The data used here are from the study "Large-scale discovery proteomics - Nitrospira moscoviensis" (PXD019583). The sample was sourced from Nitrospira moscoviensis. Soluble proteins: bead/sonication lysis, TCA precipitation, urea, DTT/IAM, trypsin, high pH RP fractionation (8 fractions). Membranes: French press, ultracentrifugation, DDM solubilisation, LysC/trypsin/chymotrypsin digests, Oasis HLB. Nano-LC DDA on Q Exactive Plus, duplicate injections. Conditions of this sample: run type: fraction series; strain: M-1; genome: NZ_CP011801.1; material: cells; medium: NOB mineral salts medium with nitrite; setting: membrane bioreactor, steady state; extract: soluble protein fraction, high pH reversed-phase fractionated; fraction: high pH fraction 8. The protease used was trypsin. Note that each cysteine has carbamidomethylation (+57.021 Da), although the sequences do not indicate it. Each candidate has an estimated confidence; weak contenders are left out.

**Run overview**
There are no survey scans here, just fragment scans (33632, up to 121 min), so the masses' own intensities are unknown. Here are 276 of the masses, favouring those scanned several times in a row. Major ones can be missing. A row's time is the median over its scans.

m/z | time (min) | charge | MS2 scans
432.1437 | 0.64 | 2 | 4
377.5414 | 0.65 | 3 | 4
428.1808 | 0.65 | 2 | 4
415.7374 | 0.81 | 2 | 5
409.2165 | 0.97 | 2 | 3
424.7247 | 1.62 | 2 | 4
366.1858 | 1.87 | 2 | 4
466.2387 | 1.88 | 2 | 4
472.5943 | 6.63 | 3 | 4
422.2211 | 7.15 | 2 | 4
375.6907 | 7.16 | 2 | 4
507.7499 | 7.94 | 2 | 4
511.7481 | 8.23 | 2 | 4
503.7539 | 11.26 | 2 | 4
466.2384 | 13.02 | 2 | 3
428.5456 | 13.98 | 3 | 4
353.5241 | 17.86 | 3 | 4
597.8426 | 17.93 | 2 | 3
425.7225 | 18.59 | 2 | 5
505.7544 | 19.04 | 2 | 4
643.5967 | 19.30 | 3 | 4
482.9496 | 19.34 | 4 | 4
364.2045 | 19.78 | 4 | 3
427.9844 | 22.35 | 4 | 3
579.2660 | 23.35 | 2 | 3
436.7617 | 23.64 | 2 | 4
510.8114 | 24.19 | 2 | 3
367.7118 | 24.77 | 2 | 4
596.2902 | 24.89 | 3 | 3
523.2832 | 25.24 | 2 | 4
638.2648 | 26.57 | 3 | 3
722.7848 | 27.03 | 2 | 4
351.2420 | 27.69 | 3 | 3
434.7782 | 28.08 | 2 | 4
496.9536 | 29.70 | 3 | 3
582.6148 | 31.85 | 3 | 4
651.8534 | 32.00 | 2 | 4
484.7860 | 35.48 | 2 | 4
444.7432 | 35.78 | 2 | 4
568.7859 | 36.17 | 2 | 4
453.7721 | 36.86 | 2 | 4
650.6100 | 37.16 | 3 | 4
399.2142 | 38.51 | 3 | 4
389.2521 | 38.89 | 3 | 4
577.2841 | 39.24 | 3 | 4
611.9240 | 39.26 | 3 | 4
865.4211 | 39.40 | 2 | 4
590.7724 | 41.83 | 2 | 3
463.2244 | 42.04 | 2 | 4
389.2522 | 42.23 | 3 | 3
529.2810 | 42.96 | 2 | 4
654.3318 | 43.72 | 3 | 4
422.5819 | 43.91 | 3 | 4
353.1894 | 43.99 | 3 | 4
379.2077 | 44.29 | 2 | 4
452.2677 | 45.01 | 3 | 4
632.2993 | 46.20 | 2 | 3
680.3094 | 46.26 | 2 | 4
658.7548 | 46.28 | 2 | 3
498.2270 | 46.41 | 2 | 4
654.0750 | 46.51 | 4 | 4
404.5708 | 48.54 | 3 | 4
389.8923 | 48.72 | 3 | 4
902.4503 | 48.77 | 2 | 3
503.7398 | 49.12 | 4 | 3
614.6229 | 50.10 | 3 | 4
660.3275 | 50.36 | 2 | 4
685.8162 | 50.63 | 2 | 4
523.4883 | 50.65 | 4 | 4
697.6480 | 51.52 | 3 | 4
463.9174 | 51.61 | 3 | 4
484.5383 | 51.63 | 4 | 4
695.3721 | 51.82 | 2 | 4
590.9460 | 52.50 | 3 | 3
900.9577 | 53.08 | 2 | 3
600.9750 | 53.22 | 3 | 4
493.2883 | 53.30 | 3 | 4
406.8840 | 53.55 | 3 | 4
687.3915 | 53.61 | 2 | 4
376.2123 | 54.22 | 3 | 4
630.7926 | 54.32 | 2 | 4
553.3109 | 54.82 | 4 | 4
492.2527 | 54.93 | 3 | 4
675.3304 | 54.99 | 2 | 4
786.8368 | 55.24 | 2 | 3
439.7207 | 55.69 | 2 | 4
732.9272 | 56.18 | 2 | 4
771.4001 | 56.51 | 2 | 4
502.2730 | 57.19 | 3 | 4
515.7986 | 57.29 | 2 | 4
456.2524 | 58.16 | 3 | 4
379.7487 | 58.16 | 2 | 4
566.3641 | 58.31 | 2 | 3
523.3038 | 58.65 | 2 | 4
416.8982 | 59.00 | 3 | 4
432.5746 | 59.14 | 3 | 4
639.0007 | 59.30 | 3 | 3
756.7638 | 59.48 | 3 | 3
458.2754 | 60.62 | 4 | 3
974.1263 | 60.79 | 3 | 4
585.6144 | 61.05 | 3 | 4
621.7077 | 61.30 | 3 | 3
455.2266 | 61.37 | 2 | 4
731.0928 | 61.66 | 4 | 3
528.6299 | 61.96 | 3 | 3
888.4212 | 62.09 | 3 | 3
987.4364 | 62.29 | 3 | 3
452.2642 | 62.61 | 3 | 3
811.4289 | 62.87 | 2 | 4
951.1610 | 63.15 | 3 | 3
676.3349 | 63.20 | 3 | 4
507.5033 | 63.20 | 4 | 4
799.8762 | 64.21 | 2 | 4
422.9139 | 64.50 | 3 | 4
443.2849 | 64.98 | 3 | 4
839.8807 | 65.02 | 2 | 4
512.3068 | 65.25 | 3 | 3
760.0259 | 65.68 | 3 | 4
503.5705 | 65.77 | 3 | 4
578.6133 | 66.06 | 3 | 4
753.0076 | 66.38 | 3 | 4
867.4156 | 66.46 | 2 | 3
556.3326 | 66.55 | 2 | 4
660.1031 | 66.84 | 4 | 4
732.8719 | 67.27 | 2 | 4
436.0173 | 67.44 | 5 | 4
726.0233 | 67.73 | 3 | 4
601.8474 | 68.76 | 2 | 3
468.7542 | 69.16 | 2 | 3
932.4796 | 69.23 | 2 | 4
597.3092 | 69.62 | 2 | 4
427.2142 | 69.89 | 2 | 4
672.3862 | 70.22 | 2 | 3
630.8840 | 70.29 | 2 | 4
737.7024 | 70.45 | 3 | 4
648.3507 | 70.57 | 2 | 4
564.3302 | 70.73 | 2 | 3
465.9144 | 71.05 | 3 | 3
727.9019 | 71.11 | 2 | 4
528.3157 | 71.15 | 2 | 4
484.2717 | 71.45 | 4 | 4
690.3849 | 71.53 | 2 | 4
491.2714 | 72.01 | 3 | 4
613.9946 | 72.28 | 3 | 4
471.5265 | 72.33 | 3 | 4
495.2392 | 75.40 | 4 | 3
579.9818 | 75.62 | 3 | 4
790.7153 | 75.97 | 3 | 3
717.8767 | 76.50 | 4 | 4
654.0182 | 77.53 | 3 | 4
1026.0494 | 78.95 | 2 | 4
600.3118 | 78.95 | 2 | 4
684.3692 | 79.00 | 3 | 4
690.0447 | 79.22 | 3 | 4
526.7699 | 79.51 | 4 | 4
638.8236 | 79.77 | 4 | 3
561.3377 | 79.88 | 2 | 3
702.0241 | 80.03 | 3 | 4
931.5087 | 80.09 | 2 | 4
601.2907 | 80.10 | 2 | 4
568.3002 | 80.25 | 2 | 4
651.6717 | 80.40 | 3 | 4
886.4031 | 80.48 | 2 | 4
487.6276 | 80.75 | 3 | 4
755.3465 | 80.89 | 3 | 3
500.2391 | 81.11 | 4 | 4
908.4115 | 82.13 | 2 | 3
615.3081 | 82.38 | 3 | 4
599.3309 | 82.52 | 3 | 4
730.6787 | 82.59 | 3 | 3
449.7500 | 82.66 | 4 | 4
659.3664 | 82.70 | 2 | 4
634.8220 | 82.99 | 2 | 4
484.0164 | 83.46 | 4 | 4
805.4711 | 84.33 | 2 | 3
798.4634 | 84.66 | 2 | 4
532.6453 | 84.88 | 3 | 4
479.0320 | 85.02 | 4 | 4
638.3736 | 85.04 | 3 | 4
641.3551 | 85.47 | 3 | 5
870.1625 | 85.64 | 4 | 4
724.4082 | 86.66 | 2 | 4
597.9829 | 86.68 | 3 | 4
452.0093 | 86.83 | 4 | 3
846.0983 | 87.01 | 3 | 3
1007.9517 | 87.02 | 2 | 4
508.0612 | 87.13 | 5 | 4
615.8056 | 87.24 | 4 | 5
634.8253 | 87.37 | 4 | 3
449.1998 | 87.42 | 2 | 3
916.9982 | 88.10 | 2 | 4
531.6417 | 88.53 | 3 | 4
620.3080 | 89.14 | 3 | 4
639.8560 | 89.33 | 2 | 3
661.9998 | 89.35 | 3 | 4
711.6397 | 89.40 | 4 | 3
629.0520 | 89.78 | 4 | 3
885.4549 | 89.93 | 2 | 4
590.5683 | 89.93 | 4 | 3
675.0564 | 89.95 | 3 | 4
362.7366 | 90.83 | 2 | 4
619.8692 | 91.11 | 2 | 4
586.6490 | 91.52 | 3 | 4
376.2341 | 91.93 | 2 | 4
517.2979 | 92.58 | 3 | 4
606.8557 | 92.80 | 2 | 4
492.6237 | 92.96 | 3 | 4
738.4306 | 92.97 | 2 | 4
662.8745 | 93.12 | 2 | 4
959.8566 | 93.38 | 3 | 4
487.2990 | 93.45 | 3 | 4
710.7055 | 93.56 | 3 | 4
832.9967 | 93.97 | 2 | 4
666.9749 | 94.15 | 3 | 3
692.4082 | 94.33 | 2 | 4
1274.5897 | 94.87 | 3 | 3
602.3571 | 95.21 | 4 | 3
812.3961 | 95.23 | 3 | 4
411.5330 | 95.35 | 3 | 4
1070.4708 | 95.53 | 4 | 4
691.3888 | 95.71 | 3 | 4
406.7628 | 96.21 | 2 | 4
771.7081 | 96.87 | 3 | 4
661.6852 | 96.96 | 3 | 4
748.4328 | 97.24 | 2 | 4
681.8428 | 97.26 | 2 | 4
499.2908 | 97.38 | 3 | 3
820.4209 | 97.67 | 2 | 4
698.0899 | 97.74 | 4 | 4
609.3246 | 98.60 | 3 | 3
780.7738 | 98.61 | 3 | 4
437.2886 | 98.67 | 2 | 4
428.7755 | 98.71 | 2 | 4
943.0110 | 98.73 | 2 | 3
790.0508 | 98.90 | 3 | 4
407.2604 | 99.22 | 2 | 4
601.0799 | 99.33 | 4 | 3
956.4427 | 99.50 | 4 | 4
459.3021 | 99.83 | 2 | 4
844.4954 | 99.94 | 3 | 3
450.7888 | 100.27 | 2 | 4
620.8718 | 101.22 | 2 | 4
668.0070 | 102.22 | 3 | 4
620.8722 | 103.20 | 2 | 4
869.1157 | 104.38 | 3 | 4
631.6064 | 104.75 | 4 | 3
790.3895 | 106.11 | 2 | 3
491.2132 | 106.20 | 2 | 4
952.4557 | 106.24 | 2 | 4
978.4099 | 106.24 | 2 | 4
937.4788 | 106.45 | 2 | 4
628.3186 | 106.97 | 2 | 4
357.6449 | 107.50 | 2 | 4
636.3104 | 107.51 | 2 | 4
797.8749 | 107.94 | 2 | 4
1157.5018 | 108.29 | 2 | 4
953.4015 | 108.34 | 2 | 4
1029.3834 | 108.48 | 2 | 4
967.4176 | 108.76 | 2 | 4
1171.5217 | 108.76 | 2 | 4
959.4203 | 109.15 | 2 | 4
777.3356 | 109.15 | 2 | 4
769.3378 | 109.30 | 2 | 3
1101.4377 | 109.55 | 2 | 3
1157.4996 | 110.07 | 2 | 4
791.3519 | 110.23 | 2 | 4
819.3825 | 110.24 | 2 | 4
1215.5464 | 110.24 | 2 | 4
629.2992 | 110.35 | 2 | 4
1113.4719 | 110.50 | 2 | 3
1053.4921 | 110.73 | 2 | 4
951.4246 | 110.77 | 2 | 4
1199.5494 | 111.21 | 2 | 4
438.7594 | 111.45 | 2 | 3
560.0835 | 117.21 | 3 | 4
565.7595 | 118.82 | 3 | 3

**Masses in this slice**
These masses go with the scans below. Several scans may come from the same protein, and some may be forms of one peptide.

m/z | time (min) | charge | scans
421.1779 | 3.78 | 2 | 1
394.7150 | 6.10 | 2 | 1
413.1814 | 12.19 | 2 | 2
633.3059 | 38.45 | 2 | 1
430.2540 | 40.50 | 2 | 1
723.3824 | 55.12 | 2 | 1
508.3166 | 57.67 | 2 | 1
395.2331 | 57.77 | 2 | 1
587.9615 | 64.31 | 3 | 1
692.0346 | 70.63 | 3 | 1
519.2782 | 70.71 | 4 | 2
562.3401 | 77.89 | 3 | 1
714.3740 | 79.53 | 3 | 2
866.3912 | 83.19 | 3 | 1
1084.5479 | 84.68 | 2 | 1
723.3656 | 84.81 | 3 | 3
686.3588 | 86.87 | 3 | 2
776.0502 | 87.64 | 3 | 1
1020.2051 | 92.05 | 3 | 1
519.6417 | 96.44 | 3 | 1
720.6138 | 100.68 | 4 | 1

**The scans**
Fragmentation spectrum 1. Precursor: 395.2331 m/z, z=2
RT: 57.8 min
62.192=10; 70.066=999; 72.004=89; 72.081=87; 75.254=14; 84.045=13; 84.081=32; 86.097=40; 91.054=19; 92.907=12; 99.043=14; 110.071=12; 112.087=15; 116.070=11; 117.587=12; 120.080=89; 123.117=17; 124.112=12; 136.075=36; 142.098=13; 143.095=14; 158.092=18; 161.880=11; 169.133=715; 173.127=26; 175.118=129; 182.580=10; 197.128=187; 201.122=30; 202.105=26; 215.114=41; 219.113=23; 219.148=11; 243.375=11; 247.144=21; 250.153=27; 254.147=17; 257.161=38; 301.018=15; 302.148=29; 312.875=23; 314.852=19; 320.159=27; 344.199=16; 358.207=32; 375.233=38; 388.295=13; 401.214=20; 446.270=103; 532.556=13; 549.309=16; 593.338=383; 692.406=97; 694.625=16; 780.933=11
What each peak is:
Imm-P 70.066
a2 169.133
y5 593.338
b2 197.128
y1 175.118
y4 446.270
y6 692.406
Imm-F 120.080
Imm-V 72.081
y2-NH3 257.161
y3 375.233
y3-NH3 358.207
internal-TV 201.122
internal-FAT-H2O 302.148
internal-FAT 320.159
internal-TV-CO 173.127
internal-FA 219.113
internal-VF 247.144
y1-NH3 158.092
b3 344.199
Imm-R-NH3 112.087
internal-VF-CO 219.148
Possible peptides:
1) PVFATVR 98%

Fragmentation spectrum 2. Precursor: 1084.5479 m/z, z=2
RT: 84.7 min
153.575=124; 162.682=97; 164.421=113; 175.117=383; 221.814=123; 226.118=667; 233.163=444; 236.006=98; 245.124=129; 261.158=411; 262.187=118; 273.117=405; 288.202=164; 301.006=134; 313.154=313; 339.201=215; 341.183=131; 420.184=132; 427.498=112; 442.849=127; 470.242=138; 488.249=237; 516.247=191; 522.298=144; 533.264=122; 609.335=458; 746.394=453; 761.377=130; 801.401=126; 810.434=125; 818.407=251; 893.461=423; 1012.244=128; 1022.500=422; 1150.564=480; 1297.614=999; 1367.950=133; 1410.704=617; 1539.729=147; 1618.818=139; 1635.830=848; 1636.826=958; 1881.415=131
What each peak is:
y10 1297.614
y13 iso1 1636.826
y13 1635.830
internal-PQ 226.118
y11 1410.704
y9 1150.564
y5 609.335
y6 746.394
a2 233.163
y7 893.461
y8 1022.500
b2 261.158
internal-TGN 273.117
y1 175.117
y13++ 818.407
internal-PQL 339.201
b5-NH3 516.247
y2 288.202
y4 522.298
y13-NH3 1618.818
y12-NH3++ 761.377
b5 533.264
Possible peptides:
1) FLTGNPQLFQEFHSAYLR 99%

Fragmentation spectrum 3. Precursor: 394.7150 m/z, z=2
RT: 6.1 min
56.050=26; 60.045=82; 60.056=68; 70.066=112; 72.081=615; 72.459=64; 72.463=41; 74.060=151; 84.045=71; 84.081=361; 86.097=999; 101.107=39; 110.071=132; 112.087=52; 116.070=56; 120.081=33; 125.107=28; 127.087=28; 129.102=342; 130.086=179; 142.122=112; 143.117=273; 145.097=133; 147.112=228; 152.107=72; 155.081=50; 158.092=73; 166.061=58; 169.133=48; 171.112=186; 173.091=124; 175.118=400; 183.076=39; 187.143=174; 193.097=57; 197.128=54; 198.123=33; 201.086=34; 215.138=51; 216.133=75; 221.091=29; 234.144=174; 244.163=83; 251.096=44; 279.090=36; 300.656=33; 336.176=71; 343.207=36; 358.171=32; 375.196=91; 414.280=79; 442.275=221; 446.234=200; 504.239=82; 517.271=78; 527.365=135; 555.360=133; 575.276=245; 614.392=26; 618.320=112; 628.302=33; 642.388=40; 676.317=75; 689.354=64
What each peak is:
Imm-V 72.081
y1 175.118
a2 143.117
y4 446.234
b2 171.112
Imm-T 74.060
y6 618.320
a3 244.163
y5 517.271
y1-NH3 158.092
y7-H2O++ 336.176
y7 689.354
Imm-R-NH3 112.087
y6-H2O++ 300.656
Possible peptides:
1) VATAGVDR 99%

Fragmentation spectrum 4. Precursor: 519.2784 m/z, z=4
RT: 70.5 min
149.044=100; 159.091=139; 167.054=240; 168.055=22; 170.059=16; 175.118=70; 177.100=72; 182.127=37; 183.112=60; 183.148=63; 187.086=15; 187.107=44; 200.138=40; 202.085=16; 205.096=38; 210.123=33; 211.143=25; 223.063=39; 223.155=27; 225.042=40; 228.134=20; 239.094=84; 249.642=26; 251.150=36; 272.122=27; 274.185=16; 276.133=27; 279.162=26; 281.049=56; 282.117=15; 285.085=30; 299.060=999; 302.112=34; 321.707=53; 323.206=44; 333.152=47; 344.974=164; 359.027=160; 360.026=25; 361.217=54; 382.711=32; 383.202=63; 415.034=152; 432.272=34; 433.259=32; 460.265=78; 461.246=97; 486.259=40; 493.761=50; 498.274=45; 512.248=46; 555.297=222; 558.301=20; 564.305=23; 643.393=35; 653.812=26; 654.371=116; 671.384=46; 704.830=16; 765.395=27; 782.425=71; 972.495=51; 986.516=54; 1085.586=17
What each peak is:
y5 555.297
Imm-W 159.091
y6 654.371
b4-NH3 461.246
b4-H2O 460.265
y7 782.425
y1 175.118
y7-NH3++ 383.202
y9 986.516
y3 361.217
b8-NH3 972.495
y9++ 493.761
internal-PLWD 512.248
b6-NH3 671.384
y4 498.274
b3-H2O 323.206
a2 200.138
b8-H2O++ 486.259
b2-H2O 210.123
y7-H2O++ 382.711
internal-DVG 272.122
y7-NH3 765.395
y4++ 249.642
b5-H2O++ 279.162
b10-H2O++ 564.305
b2 228.134
b5-NH3 558.301
y10 1085.586
y2 274.185
internal-GHS 282.117
Possible peptides:
1) QVLHPLWDVGFQVGHSVR 99%

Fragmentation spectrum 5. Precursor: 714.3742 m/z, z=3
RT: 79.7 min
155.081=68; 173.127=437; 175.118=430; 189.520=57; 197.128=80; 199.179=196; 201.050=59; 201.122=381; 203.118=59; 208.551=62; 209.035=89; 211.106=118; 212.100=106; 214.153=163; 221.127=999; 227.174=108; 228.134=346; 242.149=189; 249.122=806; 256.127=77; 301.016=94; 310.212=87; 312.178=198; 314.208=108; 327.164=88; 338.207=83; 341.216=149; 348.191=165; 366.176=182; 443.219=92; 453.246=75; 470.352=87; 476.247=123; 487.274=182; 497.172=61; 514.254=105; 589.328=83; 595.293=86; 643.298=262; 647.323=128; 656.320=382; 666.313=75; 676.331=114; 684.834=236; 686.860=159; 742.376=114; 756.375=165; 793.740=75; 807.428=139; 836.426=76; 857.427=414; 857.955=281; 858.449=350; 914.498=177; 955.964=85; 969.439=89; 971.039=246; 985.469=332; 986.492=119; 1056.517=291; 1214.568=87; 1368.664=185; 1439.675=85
What each peak is:
a2 221.127
b2 249.122
y1 175.118
y7 857.427
y12++ 656.320
internal-VQ 228.134
y9 1056.517
y5 643.298
y13++ 684.834
y2 312.178
internal-IL-CO 199.179
internal-QI 242.149
y13 1368.664
b3 348.191
y6 756.375
internal-QI-CO 214.153
internal-VQI 341.216
y12-H2O++ 647.323
b4 476.247
y13-NH3++ 676.331
internal-IL 227.174
internal-GPG 212.100
y4 514.254
y3 443.219
internal-PGTA 327.164
b5 589.328
internal-PGT 256.127
internal-GP 155.081
Possible peptides:
1) TFVQILAGPGTAQTLEAMHR 99%

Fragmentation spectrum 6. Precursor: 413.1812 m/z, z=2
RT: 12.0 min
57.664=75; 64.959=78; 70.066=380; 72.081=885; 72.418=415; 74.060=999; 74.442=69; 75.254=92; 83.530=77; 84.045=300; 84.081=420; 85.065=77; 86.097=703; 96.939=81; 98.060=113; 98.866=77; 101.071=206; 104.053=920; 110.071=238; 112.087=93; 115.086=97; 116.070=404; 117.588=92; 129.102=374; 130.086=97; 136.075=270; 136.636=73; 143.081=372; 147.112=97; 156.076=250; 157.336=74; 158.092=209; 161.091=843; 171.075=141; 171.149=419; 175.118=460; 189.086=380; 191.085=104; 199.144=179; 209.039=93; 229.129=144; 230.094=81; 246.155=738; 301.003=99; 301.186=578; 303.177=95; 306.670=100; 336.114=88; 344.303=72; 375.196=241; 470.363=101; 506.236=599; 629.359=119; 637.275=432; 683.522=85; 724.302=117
What each peak is:
a1 74.060
Imm-M 104.053
a2 161.091
y2 246.155
y4 506.236
y1 175.118
y5 637.275
b2 189.086
Imm-E-H2O 84.045
y3 375.196
y1-NH3 158.092
y2-NH3 229.129
b2-H2O 171.075
y6 724.302
Imm-R-NH3 112.087
Possible peptides:
1) TSMMEAR 99%

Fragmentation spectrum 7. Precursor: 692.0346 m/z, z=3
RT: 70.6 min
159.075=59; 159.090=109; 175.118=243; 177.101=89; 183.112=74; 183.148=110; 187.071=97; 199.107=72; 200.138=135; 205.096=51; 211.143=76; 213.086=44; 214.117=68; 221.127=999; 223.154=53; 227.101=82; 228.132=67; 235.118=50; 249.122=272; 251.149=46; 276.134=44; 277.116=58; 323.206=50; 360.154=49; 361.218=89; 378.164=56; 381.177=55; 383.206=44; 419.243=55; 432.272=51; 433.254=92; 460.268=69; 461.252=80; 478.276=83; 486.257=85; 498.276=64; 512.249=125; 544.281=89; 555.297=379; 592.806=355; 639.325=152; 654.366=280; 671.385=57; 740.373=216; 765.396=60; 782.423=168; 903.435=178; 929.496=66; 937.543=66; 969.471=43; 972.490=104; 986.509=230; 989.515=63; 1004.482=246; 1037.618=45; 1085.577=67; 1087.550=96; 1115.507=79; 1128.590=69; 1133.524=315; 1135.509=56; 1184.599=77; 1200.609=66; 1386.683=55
Same neutral mass as scan 4, in a different charge state and at about the same time. The peaks in common include scan 4's y1, y3, y4, y5, y6, y7, y9 and y10.
What each peak is:
y5 555.297
y6 654.366
y1 175.118
y9 986.509
y7 782.423
a2 200.138
internal-PLWD 512.249
Imm-W 159.090
b8-NH3 972.490
y3 361.218
b8-H2O++ 486.257
b4 478.276
b4-NH3 461.252
b4-H2O 460.268
y10 1085.577
b2 228.132
y8 929.496
y11 1200.609
y4 498.276
b8 989.515
y7-NH3 765.396
b6-NH3 671.385
y12 1386.683
b3-H2O 323.206
Possible peptides:
1) QVLHPLWDVGFQVGHSVR 99%
Likely also present: TFETYTGYLMR, 2+, precursor 691.32. Ions: b2 249.122, b3 378.164, y3 419.243, y5 639.325, y6 740.373, y7 903.435, y8 1004.482, y9 1133.524

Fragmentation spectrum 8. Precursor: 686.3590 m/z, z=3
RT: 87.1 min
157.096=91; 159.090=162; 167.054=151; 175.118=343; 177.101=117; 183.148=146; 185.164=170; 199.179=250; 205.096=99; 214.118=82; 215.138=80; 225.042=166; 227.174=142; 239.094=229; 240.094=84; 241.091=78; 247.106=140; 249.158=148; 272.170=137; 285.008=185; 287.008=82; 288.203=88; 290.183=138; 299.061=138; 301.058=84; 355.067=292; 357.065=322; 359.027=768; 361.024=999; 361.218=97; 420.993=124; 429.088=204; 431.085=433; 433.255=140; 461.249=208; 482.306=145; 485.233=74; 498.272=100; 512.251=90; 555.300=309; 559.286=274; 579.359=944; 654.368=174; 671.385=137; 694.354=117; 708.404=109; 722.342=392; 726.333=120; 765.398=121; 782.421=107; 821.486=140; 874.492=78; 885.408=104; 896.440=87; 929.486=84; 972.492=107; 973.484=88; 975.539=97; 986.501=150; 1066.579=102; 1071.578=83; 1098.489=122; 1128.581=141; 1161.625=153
Relative to scan 7, this peptide measures about 17.03 Da lighter. The peaks in common include that scan's y1, y3, y4, y5, y6, y7, y8 and y9. Moved by the same mass: scan 7's b4 to 461.249, b8 to 972.492.
What each peak is:
y1 175.118
y5 555.300
b4 461.249
y6 654.368
Imm-W 159.090
y9 986.501
b10 1128.581
a4 433.255
b6 671.385
y7-NH3 765.398
b8 972.492
y7 782.421
y4 498.272
y3 361.218
y8 929.486
b9 1071.578
Possible peptides:
1) [-17.0265]-QVLHPLWDVGFQVGHSVR 99%

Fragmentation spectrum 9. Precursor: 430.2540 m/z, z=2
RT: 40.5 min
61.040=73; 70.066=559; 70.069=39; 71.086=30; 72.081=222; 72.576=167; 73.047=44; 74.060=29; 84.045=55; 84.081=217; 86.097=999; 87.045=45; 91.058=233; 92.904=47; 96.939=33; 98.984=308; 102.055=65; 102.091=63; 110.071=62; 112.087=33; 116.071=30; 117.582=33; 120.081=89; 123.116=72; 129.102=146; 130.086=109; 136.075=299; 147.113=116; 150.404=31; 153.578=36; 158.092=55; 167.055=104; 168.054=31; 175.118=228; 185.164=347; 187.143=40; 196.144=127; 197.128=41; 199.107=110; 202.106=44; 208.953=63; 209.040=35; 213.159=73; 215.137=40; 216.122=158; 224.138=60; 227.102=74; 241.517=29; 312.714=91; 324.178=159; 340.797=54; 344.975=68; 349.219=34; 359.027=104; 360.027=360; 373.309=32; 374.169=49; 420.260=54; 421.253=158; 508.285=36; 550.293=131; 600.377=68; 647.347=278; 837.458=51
What each peak is:
Imm-L/I 86.097
Imm-P 70.066
a2 185.164
y5 647.347
y1 175.118
Imm-V 72.081
y5++ 324.178
y3 421.253
y4 550.293
internal-PE-CO 199.107
Imm-F 120.081
internal-PE 227.102
b2 213.159
Imm-E 102.055
y1-NH3 158.092
Imm-E-H2O 84.045
internal-PEF 374.169
internal-VP 197.128
Imm-R-NH3 112.087
Possible peptides:
1) IVPEFVR 95%

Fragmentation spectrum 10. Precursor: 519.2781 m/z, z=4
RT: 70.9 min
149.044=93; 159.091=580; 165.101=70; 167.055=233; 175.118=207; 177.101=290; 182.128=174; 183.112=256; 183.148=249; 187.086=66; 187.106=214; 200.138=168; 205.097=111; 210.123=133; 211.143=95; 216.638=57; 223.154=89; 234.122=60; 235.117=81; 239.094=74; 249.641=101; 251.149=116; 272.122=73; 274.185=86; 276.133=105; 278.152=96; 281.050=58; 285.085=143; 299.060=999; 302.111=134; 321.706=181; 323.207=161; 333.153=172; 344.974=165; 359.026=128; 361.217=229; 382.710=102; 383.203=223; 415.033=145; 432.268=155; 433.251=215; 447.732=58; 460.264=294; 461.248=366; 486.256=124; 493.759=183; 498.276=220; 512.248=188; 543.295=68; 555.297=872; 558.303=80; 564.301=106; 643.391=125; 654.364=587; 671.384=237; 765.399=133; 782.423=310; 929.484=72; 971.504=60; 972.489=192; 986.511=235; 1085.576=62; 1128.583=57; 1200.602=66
The same precursor as scan 4 and at about the same time. Shared peaks include scan 4's y4, y4++, y5, y6, y7, y9, y9++ and y10.
What each peak is:
y5 555.297
y6 654.364
Imm-W 159.091
b4-NH3 461.248
y7 782.423
b4-H2O 460.264
internal-GF-CO 177.101
internal-PL-CO 183.148
b6-NH3 671.384
y9 986.511
y3 361.217
y7-NH3++ 383.203
y4 498.276
internal-SV 187.106
y1 175.118
b8-NH3 972.489
internal-PLWD 512.248
y9++ 493.759
internal-GFQ 333.153
a2 200.138
b3-H2O 323.207
internal-WD 302.111
b2-H2O 210.123
y7-NH3 765.399
b8-H2O++ 486.256
internal-LH 251.149
internal-GF 205.097
b10-H2O++ 564.301
internal-FQ 276.133
y7-H2O++ 382.710
y4++ 249.641
y5++ 278.152
internal-PL 211.143
internal-LH-CO 223.154
y2 274.185
internal-HP 235.117
b5-NH3 558.303
internal-DVG 272.122
y8 929.484
y10++ 543.295
y11 1200.602
y10 1085.576
b8-H2O 971.504
b10-NH3 1128.583
Possible peptides:
1) QVLHPLWDVGFQVGHSVR 99%

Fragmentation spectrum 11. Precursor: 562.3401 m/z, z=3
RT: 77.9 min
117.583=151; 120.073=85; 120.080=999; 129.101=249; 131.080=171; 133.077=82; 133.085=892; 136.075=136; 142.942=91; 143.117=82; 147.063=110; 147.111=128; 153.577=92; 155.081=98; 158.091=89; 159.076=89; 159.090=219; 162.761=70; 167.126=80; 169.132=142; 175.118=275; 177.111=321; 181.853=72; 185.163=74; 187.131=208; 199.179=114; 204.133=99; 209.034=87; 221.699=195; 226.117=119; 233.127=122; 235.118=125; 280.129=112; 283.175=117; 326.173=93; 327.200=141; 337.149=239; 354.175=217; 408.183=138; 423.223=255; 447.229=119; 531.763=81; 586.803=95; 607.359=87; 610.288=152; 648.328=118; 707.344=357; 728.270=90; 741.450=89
What each peak is:
y1-H2O 129.101
y1 147.111
b2-H2O 226.117
y2 204.133
b13++ 741.450
b5 607.359
Possible peptides:
1) KDLLHLAVLLHDLGK 35%

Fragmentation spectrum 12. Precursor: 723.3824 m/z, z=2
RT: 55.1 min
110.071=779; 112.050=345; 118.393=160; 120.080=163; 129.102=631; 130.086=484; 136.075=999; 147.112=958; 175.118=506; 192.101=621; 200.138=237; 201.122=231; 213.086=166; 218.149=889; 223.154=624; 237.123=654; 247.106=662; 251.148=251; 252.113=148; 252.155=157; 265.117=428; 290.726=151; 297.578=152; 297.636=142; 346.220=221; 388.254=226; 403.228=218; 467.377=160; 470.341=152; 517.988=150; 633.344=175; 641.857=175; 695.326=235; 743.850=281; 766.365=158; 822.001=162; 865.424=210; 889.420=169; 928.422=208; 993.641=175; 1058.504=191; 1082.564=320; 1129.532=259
What each peak is:
Imm-Y 136.075
y1 147.112
y2 218.149
Imm-H 110.071
b2-H2O 247.106
a2 237.123
y1-H2O 129.102
y1-NH3 130.086
b2 265.117
y10 1082.564
b10 1129.532
y2-H2O 200.138
y2-NH3 201.122
y4 388.254
b9 1058.504
y12++ 641.857
y12-NH3++ 633.344
Possible peptides:
1) YTVDEHSLLAVAK 99%

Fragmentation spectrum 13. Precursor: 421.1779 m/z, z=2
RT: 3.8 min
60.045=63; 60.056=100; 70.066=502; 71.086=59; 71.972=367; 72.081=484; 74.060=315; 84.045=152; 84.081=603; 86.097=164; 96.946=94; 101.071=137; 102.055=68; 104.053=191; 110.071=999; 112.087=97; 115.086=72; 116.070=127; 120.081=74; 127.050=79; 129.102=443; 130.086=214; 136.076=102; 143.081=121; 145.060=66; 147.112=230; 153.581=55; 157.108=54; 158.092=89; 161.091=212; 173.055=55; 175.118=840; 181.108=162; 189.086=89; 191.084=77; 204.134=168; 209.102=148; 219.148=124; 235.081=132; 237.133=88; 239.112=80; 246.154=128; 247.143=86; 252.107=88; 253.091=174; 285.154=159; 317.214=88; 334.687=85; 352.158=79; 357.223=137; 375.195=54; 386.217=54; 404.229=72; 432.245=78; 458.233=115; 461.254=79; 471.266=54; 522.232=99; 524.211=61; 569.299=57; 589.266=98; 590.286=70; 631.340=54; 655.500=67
Against scan 6, this peptide measures about 15.99 Da heavier. Recurring here: scan 6's b2, y1, y2 and y3. Moved by the same mass: scan 6's y4 to 522.232.
What each peak is:
y1 175.118
a1 74.060
a2 161.091
Imm-M 104.053
Imm-E-H2O 84.045
y2 246.154
y4-CH4SO 458.233
y4 522.232
Imm-R-NH3 112.087
y1-NH3 158.092
b2 189.086
Imm-E 102.055
Imm-S 60.045
y3 375.195
y1-H2O 157.108
Possible peptides:
1) TSMM[+15.9949]EAR 95%

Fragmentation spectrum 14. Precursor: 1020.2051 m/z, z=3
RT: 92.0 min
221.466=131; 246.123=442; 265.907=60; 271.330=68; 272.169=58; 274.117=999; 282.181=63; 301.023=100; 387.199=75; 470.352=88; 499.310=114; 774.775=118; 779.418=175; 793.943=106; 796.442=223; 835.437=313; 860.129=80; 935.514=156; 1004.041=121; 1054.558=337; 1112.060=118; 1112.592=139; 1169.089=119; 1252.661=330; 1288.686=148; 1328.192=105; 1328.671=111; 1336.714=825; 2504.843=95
What each peak is:
b2 274.117
y25++ 1336.714
a2 246.123
y19++ 1054.558
y23++ 1252.661
y7 796.442
y7-NH3 779.418
y17++ 935.514
y18++ 1004.041
y20++ 1112.060
y4 499.310
y25-NH3++ 1328.192
b3 387.199
internal-LPA 282.181
y2 272.169
Possible peptides:
1) SWLPAPALDTHFVLNGETLTVPAEARPR 90%

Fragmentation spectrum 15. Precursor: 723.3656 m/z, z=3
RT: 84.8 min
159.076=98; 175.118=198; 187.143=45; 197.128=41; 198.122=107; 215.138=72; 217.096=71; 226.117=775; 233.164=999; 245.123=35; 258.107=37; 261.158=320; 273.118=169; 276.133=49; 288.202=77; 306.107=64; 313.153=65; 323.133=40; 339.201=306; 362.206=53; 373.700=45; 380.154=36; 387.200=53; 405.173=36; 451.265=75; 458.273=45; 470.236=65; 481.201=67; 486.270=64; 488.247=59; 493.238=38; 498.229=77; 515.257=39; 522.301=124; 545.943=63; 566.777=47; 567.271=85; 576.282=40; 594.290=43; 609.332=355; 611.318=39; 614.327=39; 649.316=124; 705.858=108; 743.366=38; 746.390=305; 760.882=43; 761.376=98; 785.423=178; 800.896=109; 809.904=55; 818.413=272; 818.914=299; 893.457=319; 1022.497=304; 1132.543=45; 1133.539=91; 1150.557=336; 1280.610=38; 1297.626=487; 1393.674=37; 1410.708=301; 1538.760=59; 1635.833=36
Same neutral mass as scan 2, at another charge and at about the same time. Shared peaks include scan 2's y6, y7, y8, y9, y10, y11, y13 and y13++.
What each peak is:
a2 233.164
internal-PQ 226.117
y10 1297.626
y5 609.332
y9 1150.557
b2 261.158
y7 893.457
internal-PQL 339.201
y6 746.390
y8 1022.497
y11 1410.708
y13++ iso1 818.914
y13++ 818.413
y1 175.118
internal-TGN 273.118
y10++ 649.316
y4 522.301
y11++ 705.858
internal-PQ-CO 198.122
y12-NH3++ 761.376
internal-TG 159.076
y9-NH3 1133.539
y9-NH3++ 567.271
y2 288.202
y3 451.265
internal-LT 215.138
internal-PQLF 486.270
y12 1538.760
y13-NH3++ 809.904
b3 362.206
internal-FQ 276.133
y9-H2O++ 566.777
internal-LT-CO 187.143
y6++ 373.700
y9-H2O 1132.543
y12-H2O++ 760.882
internal-LT-H2O 197.128
internal-PQLFQ 614.327
b5-H2O 515.257
internal-PQLFQE 743.366
y10-NH3 1280.610
y11-NH3 1393.674
internal-QE 258.107
y13 1635.833
internal-FQE 405.173
Possible peptides:
1) FLTGNPQLFQEFHSAYLR 99%

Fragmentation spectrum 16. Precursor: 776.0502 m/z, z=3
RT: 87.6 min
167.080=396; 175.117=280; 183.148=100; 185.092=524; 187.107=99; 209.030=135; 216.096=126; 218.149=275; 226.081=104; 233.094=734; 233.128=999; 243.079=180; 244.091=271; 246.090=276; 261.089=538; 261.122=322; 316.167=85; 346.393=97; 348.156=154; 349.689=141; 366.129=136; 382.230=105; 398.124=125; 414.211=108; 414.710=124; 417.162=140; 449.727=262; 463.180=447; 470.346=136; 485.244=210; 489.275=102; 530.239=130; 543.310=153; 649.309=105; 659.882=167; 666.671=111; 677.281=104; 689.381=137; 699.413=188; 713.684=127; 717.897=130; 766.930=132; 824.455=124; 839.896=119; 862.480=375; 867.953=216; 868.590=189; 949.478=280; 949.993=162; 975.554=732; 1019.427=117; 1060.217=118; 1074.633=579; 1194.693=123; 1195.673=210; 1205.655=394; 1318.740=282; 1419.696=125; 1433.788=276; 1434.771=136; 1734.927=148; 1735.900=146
What each peak is:
internal-PY-CO 233.128
a2 233.094
y8 975.554
y9 1074.633
b2 261.089
internal-PYSD 463.180
y10 1205.655
y7 862.480
internal-PY 261.122
y11 1318.740
y16++ 949.478
y12 1433.788
y2 218.149
y15++ 867.953
y6 699.413
b2-H2O 243.079
y11++ 659.882
internal-PYS 348.156
y5 543.310
y15 1734.927
internal-SDVD 417.162
internal-YSD 366.129
y13++ 766.930
y14++ 824.455
internal-PYSDVD 677.281
Possible peptides:
1) EMAPYSDVDLMVLYRPEVAK 99%

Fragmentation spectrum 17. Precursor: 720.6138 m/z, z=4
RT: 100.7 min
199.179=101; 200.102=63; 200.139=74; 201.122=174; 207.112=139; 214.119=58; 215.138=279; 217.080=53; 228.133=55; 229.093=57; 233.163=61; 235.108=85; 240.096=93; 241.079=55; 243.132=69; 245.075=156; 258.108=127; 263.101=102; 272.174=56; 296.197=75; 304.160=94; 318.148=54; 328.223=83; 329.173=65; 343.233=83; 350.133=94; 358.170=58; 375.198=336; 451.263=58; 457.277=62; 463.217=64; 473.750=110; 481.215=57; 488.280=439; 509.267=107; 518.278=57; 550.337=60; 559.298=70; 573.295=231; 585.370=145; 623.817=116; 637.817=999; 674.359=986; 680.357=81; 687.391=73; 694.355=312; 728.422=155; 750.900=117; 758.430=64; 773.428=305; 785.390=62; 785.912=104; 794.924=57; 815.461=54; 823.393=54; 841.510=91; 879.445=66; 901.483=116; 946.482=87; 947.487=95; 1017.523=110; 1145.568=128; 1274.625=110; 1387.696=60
What each peak is:
b12++ 637.817
y5 674.359
y4 488.280
y3 375.198
b13++ 694.355
y6 773.428
internal-EI-CO 215.138
b11++ 573.295
b2 201.122
internal-DE 245.075
internal-SF-CO 207.112
internal-QE 258.108
b14++ 750.900
y7 901.483
b10 1017.523
b12 1274.625
b9++ 473.750
b10++ 509.267
internal-FD 263.101
b9 iso1 947.487
y2 304.160
internal-SFD 350.133
internal-QE-H2O 240.096
b9 946.482
internal-SF 235.108
b3-H2O 296.197
internal-QV-CO 200.139
b6 687.391
internal-EI 243.132
y5-NH3++ 329.173
b7 758.430
internal-LSFD 463.217
internal-AQ 200.102
b5 550.337
b13 1387.696
b4 451.263
y3-NH3 358.170
internal-QV 228.133
internal-DE-CO 217.080
Possible peptides:
1) SLLHVHAGMAQEILSFDEQVWLAER 99%

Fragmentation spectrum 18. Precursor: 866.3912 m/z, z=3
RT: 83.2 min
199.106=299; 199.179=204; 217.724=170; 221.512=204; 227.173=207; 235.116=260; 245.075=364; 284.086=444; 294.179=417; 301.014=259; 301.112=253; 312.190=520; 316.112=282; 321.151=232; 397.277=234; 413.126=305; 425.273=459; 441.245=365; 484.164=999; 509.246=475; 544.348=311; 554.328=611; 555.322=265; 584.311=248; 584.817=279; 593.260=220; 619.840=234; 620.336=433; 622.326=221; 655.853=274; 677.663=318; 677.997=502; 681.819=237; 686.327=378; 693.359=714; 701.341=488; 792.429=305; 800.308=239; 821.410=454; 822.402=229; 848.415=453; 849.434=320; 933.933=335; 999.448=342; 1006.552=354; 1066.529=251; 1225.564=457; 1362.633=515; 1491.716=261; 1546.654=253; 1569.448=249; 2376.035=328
What each peak is:
b5-NH3 484.164
y7 693.359
y12 1362.633
y5 509.246
y11 1225.564
b3-NH3 284.086
y18++ 999.448
y17++ 933.933
b4-NH3 413.126
y8 792.429
internal-DEA 316.112
b3 301.112
y12++ 681.819
internal-LVAL 397.277
y6 622.326
Possible peptides:
1) QGDEAVMSAAFQHCCLVALGGYGR 90%

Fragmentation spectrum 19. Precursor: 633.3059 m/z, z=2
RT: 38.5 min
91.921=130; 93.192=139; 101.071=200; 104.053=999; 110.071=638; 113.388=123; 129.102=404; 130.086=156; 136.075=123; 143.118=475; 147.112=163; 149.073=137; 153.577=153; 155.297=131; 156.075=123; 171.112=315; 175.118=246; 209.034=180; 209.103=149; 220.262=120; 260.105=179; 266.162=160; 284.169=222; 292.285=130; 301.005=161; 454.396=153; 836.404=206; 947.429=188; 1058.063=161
What each peak is:
Imm-M 104.053
Imm-H 110.071
a2 143.118
y1-H2O 129.102
b2 171.112
y2 284.169
y6 836.404
Imm-Q 101.071
y7-NH3 947.429
internal-MQ 260.105
y1 147.112
y2-H2O 266.162
y1-NH3 130.086
Imm-Y 136.075
Possible peptides:
1) GLMQFNQYHK 90%

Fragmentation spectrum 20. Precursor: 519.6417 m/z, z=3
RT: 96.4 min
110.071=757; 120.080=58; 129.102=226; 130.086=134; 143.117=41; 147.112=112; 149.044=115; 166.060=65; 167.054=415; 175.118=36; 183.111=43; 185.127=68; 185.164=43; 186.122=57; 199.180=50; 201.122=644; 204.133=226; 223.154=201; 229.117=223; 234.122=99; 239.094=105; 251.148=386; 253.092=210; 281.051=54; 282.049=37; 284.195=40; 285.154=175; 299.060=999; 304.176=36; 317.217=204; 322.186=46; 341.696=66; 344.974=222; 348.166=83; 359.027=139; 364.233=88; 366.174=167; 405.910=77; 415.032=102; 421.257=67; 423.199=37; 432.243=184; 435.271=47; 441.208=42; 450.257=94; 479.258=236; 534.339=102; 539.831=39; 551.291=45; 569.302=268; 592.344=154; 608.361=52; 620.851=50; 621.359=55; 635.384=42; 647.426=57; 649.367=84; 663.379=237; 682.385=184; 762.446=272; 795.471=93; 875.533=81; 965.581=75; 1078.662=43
What each peak is:
Imm-H 110.071
a2 201.122
internal-LH 251.148
b7 762.446
y5 569.302
b6 663.379
b4 479.258
y1-H2O 129.102
y2 204.133
b2 229.117
internal-HD 253.092
y3 317.217
internal-LH-CO 223.154
y4 432.243
y6 682.385
y5++ 285.154
internal-LHD 366.174
b5 592.344
y1-NH3 130.086
y1 147.112
y7 795.471
internal-LLH 364.233
b8 875.533
y11+++ 405.910
y9 965.581
internal-LA 185.127
internal-HLAV 421.257
y6++ 341.696
y2-H2O 186.122
b11++ iso1 621.359
y11++ 608.361
b11++ 620.851
internal-LHLA 435.271
internal-HLA 322.186
y5-H2O 551.291
y10 1078.662
a6 635.384
internal-LAV 284.195
y10++ 539.831
internal-HDLG 423.199
Possible peptides:
1) DLLHLAVLLHDLGK 99%

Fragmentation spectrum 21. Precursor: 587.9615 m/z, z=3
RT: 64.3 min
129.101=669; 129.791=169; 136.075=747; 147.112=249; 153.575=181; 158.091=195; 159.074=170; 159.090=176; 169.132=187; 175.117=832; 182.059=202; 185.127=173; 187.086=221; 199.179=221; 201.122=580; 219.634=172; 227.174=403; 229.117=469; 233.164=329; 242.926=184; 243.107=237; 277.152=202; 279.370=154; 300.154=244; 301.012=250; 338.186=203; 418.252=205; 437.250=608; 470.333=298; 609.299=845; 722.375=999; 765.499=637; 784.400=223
What each peak is:
y6 722.375
y5 609.299
y1 175.117
Imm-Y 136.075
y3 437.250
a2 201.122
b2 229.117
b3 300.154
internal-NQ 243.107
y2 338.186
y1-NH3 158.091
internal-AL 185.127
Possible peptides:
1) VEALNQDNGVLGDVYR 90%

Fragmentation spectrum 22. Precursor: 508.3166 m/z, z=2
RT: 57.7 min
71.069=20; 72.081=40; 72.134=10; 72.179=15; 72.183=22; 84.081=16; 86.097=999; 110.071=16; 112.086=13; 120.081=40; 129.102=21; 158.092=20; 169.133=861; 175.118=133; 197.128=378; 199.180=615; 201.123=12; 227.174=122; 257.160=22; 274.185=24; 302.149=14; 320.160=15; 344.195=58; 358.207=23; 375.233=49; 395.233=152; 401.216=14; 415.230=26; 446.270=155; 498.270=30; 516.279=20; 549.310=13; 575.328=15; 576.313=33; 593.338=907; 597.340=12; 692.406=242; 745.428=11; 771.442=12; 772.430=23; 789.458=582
Relative to scan 1, the neutral mass is about 226.17 Da heavier. Shared peaks include scan 1's y1, y3, y4, y5 and y6.
What each peak is:
Imm-L/I 86.097
y5 593.338
internal-PV-CO 169.133
a2 199.180
y7 789.458
internal-PV 197.128
y6 692.406
y4 446.270
y7++ 395.233
y1 175.118
b2 227.174
internal-PVF 344.195
y3 375.233
Imm-V 72.081
Imm-F 120.081
y5-NH3 576.313
internal-PVFA 415.230
y2 274.185
y3-NH3 358.207
y7-NH3 772.430
y2-NH3 257.160
internal-PVFAT 516.279
y1-NH3 158.092
y5-H2O 575.328
internal-FAT 320.160
internal-FAT-H2O 302.149
Imm-R-NH3 112.086
internal-TV 201.123
y7-H2O 771.442
Possible peptides:
1) IIPVFATVR 99%

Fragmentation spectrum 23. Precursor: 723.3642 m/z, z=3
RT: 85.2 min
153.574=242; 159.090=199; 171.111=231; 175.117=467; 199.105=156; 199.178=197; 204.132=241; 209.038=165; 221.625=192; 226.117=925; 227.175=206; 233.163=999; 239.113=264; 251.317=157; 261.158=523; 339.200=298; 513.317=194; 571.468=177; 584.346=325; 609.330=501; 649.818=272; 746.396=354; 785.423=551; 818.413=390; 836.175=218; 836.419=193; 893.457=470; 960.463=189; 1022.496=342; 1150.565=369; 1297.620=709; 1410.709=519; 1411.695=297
The same precursor as scan 15 and at about the same time. The peaks in common include scan 15's y5, y6, y7, y8, y9, y10, y11 and y13++.
What each peak is:
a2 233.163
internal-PQ 226.117
y10 1297.620
b2 261.158
y11 1410.709
y5 609.330
y7 893.457
y1 175.117
y13++ 818.413
y9 1150.565
y6 746.396
y8 1022.496
internal-PQL 339.200
Possible peptides:
1) FLTGNPQLFQEFHSAYLR 99%

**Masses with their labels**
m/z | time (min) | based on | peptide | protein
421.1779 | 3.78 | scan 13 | TSMM[+15.9949]EAR | glnD
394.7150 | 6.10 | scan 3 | VATAGVDR | glnD
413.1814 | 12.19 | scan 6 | TSMMEAR | glnD
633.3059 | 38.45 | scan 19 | GLMQFNQYHK | glnD
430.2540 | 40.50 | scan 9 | IVPEFVR | glnD
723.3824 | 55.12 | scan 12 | YTVDEHSLLAVAK | glnD
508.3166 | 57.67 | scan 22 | IIPVFATVR | glnD
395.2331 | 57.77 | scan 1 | PVFATVR | glnD
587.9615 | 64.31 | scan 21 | VEALNQDNGVLGDVYR | glnD
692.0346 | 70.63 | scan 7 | QVLHPLWDVGFQVGHSVR | glnD
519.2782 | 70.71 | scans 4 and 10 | QVLHPLWDVGFQVGHSVR | glnD
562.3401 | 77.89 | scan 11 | KDLLHLAVLLHDLGK (only a guess) | glnD, if the peptide is right
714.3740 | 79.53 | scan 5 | TFVQILAGPGTAQTLEAMHR | glnD
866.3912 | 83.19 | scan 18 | QGDEAVMSAAFQHCCLVALGGYGR | glnD
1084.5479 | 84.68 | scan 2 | FLTGNPQLFQEFHSAYLR | glnD
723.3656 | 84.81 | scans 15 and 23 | FLTGNPQLFQEFHSAYLR | glnD
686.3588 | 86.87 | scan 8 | [-17.0265]-QVLHPLWDVGFQVGHSVR | glnD
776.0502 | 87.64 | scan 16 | EMAPYSDVDLMVLYRPEVAK | glnD
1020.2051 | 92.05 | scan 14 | SWLPAPALDTHFVLNGETLTVPAEARPR | glnD
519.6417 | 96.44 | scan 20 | DLLHLAVLLHDLGK | glnD
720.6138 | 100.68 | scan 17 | SLLHVHAGMAQEILSFDEQVWLAER | glnD

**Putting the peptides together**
- Scans 1, 2, 3, 4, 5, 6, 7, 8, 9, 10, 12, 13, 14, 15, 16, 17, 18, 19, 20, 21, 22 and 23: 16 peptides of Bifunctional uridylyltransferase/uridylyl-removing enzyme (glnD, A0A0K2GAR8). These scans cover residues 63-86, 88-132, 149-173, 175-182, 264-288, 336-363, 413-432, 439-486 and 492-505 of its 891 residues. Scan 11 may belong here too.